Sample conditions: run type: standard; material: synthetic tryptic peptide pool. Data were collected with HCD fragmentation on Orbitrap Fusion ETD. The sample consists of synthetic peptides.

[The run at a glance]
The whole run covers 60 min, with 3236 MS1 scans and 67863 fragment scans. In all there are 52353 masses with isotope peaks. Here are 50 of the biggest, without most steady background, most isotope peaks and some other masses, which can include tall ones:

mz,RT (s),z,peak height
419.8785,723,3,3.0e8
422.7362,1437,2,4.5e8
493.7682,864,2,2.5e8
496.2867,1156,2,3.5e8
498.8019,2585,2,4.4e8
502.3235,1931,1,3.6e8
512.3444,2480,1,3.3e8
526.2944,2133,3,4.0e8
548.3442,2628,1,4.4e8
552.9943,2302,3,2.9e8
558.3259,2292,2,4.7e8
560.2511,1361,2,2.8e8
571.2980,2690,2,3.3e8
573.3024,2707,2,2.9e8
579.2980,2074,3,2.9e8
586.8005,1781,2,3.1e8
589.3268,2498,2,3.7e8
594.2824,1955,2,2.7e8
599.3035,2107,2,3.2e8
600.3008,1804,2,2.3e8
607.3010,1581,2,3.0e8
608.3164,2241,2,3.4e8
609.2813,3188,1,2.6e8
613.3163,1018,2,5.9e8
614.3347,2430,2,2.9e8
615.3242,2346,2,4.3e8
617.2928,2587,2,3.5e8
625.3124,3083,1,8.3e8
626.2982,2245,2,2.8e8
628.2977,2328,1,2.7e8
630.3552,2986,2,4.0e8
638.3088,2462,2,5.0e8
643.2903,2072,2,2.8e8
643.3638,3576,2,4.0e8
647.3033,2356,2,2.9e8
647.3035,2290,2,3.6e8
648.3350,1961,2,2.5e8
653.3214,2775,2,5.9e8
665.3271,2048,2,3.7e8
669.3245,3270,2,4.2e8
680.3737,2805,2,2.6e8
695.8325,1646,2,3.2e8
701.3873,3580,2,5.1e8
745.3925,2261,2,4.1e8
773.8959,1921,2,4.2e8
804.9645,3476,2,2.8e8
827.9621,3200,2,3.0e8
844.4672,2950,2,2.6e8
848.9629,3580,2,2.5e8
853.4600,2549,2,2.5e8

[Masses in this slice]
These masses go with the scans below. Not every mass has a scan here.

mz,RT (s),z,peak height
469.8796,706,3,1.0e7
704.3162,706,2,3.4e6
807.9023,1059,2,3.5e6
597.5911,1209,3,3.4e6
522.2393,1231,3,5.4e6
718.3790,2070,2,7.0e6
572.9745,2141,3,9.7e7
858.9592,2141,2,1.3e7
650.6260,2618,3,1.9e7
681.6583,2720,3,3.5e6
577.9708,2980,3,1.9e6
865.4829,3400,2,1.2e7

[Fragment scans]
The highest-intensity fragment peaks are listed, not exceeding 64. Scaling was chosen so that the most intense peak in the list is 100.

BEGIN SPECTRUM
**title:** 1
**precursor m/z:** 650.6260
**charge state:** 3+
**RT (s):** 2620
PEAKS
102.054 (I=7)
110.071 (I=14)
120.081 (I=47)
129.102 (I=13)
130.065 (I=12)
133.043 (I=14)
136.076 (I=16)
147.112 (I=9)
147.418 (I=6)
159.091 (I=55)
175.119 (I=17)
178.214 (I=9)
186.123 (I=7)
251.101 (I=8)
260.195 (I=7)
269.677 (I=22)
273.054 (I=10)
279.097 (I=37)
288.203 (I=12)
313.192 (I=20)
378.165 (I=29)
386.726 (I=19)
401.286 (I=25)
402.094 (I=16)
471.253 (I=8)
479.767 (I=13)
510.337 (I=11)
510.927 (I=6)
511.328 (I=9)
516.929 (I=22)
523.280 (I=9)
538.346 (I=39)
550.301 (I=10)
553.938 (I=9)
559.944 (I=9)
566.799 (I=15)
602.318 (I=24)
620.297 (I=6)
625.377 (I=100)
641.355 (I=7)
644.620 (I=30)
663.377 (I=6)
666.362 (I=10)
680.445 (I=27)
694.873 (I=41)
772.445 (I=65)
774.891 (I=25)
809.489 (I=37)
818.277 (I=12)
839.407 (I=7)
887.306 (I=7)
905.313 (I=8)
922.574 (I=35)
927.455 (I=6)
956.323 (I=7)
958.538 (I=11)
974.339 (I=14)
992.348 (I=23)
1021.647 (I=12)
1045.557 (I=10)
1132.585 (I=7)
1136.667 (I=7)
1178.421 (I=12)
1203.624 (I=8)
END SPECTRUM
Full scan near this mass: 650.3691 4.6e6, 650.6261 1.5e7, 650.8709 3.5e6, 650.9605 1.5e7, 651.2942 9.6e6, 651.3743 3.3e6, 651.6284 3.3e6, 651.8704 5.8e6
Interpretation: C[Pyro-carbamidomethyl]EEC[Carbamidomethyl]GKASSWFSHLIR
Match confidence: 75%
Peak identities: y5 = 625.377, y6 = 772.445, immonium W = 159.091, immonium F = 120.081, y12^2 = 694.873, y4 = 538.346, parent-H2O^3 = 644.620, y13^2 = 774.891, y3 = 401.286, y10^2 = 602.318, b9 = 992.348, y4^2 = 269.677, y13^3 = 516.929, y5^2 = 313.192, y6^2 = 386.726, y1 = 175.119, b3 = 402.094, y9^2 = 566.799, b9-H2O = 974.339, immonium H = 110.071, immonium C(cam) = 133.043, y7^2 = 479.767, b7 = 818.277, y2 = 288.203, b10 = 1178.421, y7 = 958.538, b2 = 273.054, y8 = 1045.557, y11^2 = 666.362, y8^2 = 523.280, y14^3 = 559.944, y7-NH3^2 = 471.253, b8 = 905.313, y10 = 1203.624, int GK = 186.123, y14^2 = 839.407, immonium E = 102.054, b8-H2O = 887.306, y9 = 1132.585

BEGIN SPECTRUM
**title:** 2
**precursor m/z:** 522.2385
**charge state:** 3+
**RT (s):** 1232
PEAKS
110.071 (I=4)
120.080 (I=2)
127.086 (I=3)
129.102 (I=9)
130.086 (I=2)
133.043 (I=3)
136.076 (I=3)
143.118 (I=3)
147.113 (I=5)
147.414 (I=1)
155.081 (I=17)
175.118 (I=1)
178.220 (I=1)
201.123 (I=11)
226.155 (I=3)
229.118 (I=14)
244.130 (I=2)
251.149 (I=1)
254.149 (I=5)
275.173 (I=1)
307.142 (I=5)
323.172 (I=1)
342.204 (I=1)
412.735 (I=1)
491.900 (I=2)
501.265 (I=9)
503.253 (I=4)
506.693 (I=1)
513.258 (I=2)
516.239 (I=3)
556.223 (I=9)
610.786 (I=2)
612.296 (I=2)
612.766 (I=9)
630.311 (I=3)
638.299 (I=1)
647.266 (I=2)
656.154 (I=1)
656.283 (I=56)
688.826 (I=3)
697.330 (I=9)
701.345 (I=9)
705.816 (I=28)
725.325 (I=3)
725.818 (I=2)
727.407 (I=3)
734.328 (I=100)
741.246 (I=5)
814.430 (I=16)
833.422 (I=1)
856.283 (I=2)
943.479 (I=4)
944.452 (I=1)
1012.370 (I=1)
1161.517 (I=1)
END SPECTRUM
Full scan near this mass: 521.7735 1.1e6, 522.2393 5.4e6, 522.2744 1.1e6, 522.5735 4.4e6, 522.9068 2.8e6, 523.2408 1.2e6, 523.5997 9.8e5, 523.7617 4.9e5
Interpretation: PGVSLVRDGC[Carbamidomethyl]GC[Carbamidomethyl]C[Carbamidomethyl]K
Match confidence: 99%
Peak identities: y13^2 = 734.328, y11^2 = 656.283, y12^2 = 705.816, b2 = 155.081, int SL = 201.123, y10^2 = 612.766, y1-H2O = 129.102, y9^2 = 556.223, y6 = 741.246, b3 = 254.149, y2 = 307.142, y1 = 147.113, parent-H2O^3 = 516.239, a2 = 127.086, immonium C(cam) = 133.043, y13-H2O^2 = 725.325, a3 = 226.155, y1-NH3 = 130.086, y13-NH3^2 = 725.818, int GVS = 244.130, y8 = 1012.370, b4-H2O = 323.172, b8^2 = 412.735, y8^2 = 506.693

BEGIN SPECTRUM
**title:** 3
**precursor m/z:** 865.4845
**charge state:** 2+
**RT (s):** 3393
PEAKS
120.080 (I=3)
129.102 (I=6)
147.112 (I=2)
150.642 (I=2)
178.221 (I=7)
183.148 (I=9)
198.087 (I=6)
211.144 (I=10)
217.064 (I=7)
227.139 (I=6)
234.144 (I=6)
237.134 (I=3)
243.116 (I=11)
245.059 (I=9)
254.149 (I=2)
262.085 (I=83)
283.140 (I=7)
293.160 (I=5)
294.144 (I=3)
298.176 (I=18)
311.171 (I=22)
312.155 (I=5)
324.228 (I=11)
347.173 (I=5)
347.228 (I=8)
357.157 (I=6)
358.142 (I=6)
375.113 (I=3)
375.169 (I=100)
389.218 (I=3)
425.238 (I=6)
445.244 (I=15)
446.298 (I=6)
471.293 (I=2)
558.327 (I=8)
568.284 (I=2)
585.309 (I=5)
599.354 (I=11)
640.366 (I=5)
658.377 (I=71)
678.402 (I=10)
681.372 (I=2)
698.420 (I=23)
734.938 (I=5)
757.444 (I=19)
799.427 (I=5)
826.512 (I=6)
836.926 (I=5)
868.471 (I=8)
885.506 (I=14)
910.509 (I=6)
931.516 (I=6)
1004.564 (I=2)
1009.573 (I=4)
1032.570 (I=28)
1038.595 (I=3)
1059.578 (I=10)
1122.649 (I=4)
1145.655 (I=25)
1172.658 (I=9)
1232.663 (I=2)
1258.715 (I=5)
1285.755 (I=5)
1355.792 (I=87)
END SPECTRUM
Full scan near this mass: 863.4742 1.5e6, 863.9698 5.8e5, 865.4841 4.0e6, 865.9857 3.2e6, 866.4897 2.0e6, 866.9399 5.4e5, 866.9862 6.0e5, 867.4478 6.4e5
Interpretation: M[Oxidation]NLPILFQVPDVLSK
Match confidence: 99%
Peak identities: b3 = 375.169, y12 = 1355.792, b2 = 262.085, y6 = 658.377, y9 = 1032.570, y10 = 1145.655, int PILFQV = 698.420, b3-CH4SO = 311.171, y7 = 757.444, y8 = 885.506, int PILFQ = 599.354, int LPI = 324.228, int LP = 211.144, y12^2 = 678.402, int LP-CO = 183.148, b2-NH3 = 245.059, y3 = 347.228, y8-NH3 = 868.471, y1-H2O = 129.102, y4 = 446.298, int PDVL = 425.238, y2 = 234.144, b2-CH4SO = 198.087, b3-NH3 = 358.142, b3-H2O = 357.157, b5 = 585.309, int VPD = 312.155, y13^2 = 734.938, a3 = 347.173, y6-H2O = 640.366, immonium F = 120.080, int LFQ = 389.218, y1 = 147.112, int PILF = 471.293, b5-NH3 = 568.284

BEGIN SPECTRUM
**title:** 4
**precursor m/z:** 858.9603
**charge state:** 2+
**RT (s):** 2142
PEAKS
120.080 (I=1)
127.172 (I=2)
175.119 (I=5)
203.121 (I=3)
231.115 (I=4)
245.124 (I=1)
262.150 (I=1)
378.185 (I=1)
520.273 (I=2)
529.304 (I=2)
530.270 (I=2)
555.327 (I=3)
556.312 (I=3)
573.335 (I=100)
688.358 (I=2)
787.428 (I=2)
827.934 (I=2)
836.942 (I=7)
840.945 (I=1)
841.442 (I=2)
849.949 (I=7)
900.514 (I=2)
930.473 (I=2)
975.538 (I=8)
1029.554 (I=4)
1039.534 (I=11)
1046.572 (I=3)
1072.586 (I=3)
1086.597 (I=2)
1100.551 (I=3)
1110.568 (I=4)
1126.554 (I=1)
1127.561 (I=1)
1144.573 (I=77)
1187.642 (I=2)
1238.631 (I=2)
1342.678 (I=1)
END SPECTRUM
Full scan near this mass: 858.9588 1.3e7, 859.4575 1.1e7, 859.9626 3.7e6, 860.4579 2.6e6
Interpretation: GGTGTRTWLVDPTLSR
Match confidence: 90%
Peak identities: y5 = 573.335, b11 = 1144.573, parent-H2O^2 = 849.949, y1 = 175.119, b10 = 1029.554, y5-H2O = 555.327, y5-NH3 = 556.312, y6 = 688.358, y9 = 1086.597, y10 = 1187.642, y7 = 787.428, b6 = 530.270, y8 = 900.514, b9 = 930.473, b11-NH3 = 1127.561, y2-NH3 = 245.124, y2 = 262.150, b11-H2O = 1126.554, b13 = 1342.678

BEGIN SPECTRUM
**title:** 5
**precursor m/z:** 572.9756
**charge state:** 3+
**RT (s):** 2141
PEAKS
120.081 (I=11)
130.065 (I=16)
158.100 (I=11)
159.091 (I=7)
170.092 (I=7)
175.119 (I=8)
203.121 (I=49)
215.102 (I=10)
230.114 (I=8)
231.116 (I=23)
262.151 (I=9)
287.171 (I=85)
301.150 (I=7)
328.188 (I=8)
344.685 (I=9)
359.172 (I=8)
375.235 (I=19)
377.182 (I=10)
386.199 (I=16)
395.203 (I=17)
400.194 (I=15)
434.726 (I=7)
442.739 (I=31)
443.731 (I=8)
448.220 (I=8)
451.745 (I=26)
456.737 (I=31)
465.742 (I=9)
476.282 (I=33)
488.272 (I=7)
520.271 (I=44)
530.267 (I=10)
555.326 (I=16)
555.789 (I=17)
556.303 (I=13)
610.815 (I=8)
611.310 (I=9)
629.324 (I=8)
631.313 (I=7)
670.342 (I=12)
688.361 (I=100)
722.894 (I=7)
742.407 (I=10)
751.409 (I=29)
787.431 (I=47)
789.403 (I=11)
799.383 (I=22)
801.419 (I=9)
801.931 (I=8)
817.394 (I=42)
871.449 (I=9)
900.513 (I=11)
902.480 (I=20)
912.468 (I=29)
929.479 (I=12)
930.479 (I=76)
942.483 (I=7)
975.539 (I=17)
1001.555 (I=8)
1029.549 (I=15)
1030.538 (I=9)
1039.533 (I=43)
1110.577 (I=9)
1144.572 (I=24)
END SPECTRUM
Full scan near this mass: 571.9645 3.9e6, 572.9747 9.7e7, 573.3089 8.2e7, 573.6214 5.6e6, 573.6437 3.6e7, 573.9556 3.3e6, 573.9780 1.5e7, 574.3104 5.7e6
The same neutral mass as scan 4, at another charge and at about the same time. Recurring here: scan 4's b9, b10, b11, y1, y2, y6, y7 and y8.
Interpretation: GGTGTRTWLVDPTLSR
Match confidence: 99%
Peak identities: y6 = 688.361, y5^2 = 287.171, b9 = 930.479, y7 = 787.431, b8 = 817.394, y4 = 476.282, b9-H2O^2 = 456.737, y13^2 = 751.409, b9-H2O = 912.468, b11 = 1144.572, b8-H2O = 799.383, a9 = 902.480, y3 = 375.235, y5-H2O = 555.326, b10 = 1029.549, b8-H2O^2 = 400.194, y5-NH3 = 556.303, a8 = 789.403, y8 = 900.513, y13-H2O^2 = 742.407, int VD = 215.102, b6 = 530.267, y6^2 = 344.685, b10 M+1 = 1030.538, b9^2 = 465.742, y2 = 262.151, a10 = 1001.555, y14^2 = 801.931, y1 = 175.119, int LVD = 328.188, b7 = 631.313, y12^2 = 722.894, immonium W = 159.091
Probable co-eluting peptide: MVFTQAPAEIM[Oxidation]GHLR/3 at m/z 572.96, with b2 = 231.116, y5 = 629.324, y7 = 871.449, y8 = 942.483, y9 = 1039.533, y10 = 1110.577

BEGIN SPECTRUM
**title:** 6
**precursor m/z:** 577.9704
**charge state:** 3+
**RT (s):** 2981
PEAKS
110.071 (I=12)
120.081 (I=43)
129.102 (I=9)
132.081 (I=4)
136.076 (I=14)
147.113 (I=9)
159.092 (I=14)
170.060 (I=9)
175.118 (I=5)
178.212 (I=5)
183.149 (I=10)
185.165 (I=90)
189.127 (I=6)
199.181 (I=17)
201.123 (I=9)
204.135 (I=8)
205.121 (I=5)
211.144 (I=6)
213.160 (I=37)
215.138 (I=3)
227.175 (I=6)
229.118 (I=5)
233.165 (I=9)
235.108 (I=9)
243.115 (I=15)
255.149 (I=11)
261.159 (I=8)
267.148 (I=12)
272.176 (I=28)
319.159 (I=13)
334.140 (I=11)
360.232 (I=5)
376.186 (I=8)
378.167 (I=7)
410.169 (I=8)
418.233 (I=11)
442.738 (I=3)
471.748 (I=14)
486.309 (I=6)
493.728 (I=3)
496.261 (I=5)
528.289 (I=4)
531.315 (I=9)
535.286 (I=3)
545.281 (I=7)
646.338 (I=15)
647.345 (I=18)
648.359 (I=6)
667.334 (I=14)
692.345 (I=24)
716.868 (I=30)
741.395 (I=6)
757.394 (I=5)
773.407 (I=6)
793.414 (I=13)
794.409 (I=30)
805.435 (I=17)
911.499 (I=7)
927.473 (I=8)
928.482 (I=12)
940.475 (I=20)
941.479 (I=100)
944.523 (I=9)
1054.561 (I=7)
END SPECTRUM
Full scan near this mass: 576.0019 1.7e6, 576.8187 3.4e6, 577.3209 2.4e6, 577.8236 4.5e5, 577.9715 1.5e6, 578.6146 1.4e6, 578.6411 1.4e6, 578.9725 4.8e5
Interpretation: WIVDYIHIFGQGQR
Match confidence: 99%
Peak identities: immonium F = 120.081, y12^2 = 716.868, a2 = 272.176, y6 = 692.345, y7 = 805.435, immonium Y = 136.076, y11^2 = 667.334, immonium W = 159.092, y8^2 = 471.748, immonium H = 110.071, b7 = 927.473, int VDY = 378.167, y5 = 545.281, y13^2 = 773.407, y1 = 175.118, y9^2 = 528.289

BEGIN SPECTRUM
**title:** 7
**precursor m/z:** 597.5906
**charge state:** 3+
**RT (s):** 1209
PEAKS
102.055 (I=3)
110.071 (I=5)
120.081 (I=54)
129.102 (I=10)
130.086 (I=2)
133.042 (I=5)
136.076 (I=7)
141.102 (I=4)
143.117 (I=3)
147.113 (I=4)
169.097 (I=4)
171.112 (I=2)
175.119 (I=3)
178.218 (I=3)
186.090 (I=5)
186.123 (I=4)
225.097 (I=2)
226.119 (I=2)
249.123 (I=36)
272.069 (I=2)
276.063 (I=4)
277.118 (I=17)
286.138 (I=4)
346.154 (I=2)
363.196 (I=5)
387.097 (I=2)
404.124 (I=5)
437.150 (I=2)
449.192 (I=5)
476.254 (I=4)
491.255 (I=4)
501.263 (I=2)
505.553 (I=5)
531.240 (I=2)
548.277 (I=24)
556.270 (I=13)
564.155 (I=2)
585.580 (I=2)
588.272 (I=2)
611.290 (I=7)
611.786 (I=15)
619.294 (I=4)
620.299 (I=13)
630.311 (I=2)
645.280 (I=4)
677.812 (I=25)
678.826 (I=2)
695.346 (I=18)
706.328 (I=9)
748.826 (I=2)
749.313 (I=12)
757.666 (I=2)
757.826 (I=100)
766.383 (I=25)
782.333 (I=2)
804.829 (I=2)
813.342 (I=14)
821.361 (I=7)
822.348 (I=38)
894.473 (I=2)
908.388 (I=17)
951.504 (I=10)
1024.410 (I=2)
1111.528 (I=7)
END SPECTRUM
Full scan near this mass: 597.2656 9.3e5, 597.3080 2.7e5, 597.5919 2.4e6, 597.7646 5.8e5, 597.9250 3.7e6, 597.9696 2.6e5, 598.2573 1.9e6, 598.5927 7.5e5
Interpretation: FEC[Carbamidomethyl]DQC[Carbamidomethyl]GKAFGQSTR
Match confidence: 99%
Peak identities: y13^2 = 757.826, immonium F = 120.081, y14^2 = 822.348, a2 = 249.123, y7 = 766.383, y12^2 = 677.812, y5 = 548.277, y6 = 695.346, b2 = 277.118, y11-NH3^2 = 611.786, y14-H2O^2 = 813.342, y11^2 = 620.299, y10^2 = 556.270, y9 = 951.504, y11-H2O^2 = 611.290, y10 = 1111.528, immonium C(cam) = 133.042, int C[Carbamidomethyl]DQ = 404.124, y13^3 = 505.553, y3 = 363.196, int GQ = 186.090, y4 = 491.255, int GK = 186.123, y9^2 = 476.254, int C[Carbamidomethyl]D = 276.063, y1 = 175.119, immonium E = 102.055, y13-H2O^2 = 748.826, y8 = 894.473, b3 = 437.150, int C[Carbamidomethyl]DQC[Carbamidomethyl] = 564.155, int C[Carbamidomethyl]GK = 346.154

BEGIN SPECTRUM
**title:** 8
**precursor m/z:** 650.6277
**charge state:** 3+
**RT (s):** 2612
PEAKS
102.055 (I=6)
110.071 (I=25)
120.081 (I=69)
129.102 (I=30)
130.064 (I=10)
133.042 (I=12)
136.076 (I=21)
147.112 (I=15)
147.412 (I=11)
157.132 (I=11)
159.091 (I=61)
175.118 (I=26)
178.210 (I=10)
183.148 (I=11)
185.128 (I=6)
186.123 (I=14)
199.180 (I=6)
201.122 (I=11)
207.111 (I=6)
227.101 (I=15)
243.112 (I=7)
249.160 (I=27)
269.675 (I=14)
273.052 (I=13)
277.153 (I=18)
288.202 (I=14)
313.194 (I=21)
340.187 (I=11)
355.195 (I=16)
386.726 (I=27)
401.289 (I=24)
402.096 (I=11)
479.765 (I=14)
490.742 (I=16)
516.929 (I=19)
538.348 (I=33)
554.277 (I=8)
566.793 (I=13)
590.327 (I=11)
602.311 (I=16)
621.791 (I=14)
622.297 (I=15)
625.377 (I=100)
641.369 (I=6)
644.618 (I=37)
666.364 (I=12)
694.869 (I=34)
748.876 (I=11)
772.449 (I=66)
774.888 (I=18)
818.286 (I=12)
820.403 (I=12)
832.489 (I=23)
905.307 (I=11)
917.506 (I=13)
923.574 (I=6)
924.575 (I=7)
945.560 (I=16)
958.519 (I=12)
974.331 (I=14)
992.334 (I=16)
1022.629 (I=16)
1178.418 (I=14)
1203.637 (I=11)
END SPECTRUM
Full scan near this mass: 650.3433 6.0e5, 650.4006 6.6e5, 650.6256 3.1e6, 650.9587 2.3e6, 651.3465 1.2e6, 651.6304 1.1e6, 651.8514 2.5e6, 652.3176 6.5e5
Interpretation: C[Pyro-carbamidomethyl]EEC[Carbamidomethyl]GKASSWFSHLIR
Match confidence: 75%
Peak identities: y5 = 625.377, immonium F = 120.081, y6 = 772.449, immonium W = 159.091, parent-H2O^3 = 644.618, y12^2 = 694.869, y4 = 538.348, y6^2 = 386.726, y1 = 175.118, immonium H = 110.071, y3 = 401.289, y5^2 = 313.194, y13^3 = 516.929, y13^2 = 774.888, b9 = 992.334, y10^2 = 602.311, b9-H2O = 974.331, int GK = 186.123, b10 = 1178.418, y4^2 = 269.675, y2 = 288.202, y7^2 = 479.765, b2 = 273.052, y9^2 = 566.793, y7 = 958.519, y11^2 = 666.364, immonium C(cam) = 133.042, b7 = 818.286, y10 = 1203.637, b3 = 402.096, b8 = 905.307, immonium E = 102.055

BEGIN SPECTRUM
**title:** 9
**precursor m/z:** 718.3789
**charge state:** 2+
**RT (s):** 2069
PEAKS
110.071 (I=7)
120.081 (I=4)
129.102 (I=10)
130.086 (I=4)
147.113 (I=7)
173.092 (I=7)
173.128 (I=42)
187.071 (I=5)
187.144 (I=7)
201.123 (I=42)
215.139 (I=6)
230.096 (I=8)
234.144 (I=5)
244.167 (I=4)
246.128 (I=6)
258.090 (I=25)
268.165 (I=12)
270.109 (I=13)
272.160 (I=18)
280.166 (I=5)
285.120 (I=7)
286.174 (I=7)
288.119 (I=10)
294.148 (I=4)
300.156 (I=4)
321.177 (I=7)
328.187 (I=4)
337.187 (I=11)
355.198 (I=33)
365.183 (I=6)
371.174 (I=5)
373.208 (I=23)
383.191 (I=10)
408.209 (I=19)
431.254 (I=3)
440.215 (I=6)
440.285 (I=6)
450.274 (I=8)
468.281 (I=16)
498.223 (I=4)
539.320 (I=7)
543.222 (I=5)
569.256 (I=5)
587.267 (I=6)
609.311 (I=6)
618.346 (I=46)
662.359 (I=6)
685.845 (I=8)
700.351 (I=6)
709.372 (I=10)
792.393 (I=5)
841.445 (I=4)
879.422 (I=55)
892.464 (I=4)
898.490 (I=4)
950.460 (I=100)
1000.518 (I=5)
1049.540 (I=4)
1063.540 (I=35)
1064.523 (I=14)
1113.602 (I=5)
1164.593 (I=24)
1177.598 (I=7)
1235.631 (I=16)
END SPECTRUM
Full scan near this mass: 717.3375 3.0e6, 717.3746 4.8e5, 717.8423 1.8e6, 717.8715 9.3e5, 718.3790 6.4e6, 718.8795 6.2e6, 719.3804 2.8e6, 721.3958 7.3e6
Interpretation: SLATLAC[Carbamidomethyl]TPISSSK
Match confidence: 99%
Peak identities: y9 = 950.460, y8 = 879.422, y6 = 618.346, b2 = 201.123, a2 = 173.128, y10 = 1063.540, b4-H2O = 355.198, y11 = 1164.593, b4 = 373.208, y4 = 408.209, b3 = 272.160, y12 = 1235.631, b5-H2O = 468.281, int LAT-H2O = 268.165, parent-H2O^2 = 709.372, y1-H2O = 129.102, int LAT = 286.174, y1 = 147.113, int AT = 173.092, int TL-CO = 187.144, b6-H2O = 539.320, y3 = 321.177, y8^2 = 440.215, y12-H2O^2 = 609.311, int TL = 215.139, y2 = 234.144, y1-NH3 = 130.086, a3 = 244.167

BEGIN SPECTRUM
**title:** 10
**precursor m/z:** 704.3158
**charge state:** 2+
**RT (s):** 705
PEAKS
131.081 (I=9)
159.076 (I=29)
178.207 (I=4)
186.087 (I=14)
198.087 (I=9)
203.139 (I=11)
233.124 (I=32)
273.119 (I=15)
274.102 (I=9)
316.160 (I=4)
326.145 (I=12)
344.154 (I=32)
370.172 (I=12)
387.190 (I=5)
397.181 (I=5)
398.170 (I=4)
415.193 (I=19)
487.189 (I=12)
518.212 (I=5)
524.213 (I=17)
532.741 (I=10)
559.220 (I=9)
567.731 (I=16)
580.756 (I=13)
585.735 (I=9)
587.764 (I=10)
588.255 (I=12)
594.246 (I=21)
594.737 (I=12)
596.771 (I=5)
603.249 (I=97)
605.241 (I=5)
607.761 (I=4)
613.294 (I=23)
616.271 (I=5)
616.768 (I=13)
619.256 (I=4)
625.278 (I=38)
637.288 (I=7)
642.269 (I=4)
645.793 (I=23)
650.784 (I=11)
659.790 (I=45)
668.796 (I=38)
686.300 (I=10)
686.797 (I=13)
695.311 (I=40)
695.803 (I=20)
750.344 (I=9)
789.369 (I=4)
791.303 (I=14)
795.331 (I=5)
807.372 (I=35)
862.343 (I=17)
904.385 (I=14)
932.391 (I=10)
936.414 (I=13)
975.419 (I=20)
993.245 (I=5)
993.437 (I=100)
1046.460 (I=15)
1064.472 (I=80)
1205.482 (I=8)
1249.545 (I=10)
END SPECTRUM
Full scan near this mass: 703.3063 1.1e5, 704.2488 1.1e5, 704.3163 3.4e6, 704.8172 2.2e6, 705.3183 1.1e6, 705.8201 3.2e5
Interpretation: ASGQAGEGHHTGDLA
Match confidence: 99%
Peak identities: y10 = 993.437, b13^2 = 603.249, y11 = 1064.472, b14^2 = 659.790, parent-H2O^2 = 695.311, y13^2 = 625.278, y14^2 = 668.796, y8 = 807.372, b4 = 344.154, b2 = 159.076, y6 = 613.294, b13-H2O^2 = 594.246, y10-H2O = 975.419, parent-NH3^2 = 695.803, b5 = 415.193, int SGQ = 273.119, y11-H2O = 1046.460, int GQ = 186.087, y13-NH3^2 = 616.768, y9 = 936.414, b4-H2O = 326.145, y12-NH3^2 = 588.255, b13-NH3^2 = 594.737, b14-H2O^2 = 650.784, y2 = 203.139, y13 = 1249.545, b10 = 932.391, y11^2 = 532.741, y12-H2O^2 = 587.764, b3-H2O = 198.087, y7 = 750.344, a2 = 131.081, int TGD = 274.102, b13 = 1205.482, y13-H2O^2 = 616.271, int TGDL = 387.190, b9 = 795.331, y12^2 = 596.771, b5-H2O = 397.181, a4 = 316.160, b9^2 = 398.170, y8-H2O = 789.369

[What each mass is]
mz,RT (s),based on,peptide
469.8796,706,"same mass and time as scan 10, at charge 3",ASGQAGEGHHTGDLA
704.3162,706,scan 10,ASGQAGEGHHTGDLA
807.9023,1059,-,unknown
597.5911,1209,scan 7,FEC[Carbamidomethyl]DQC[Carbamidomethyl]GKAFGQSTR
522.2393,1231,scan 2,PGVSLVRDGC[Carbamidomethyl]GC[Carbamidomethyl]C[Carbamidomethyl]K
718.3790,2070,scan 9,SLATLAC[Carbamidomethyl]TPISSSK
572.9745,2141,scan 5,GGTGTRTWLVDPTLSR
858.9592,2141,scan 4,GGTGTRTWLVDPTLSR
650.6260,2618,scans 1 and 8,C[Pyro-carbamidomethyl]EEC[Carbamidomethyl]GKASSWFSHLIR (uncertain)
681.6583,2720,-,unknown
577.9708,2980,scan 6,WIVDYIHIFGQGQR
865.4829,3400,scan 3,M[Oxidation]NLPILFQVPDVLSK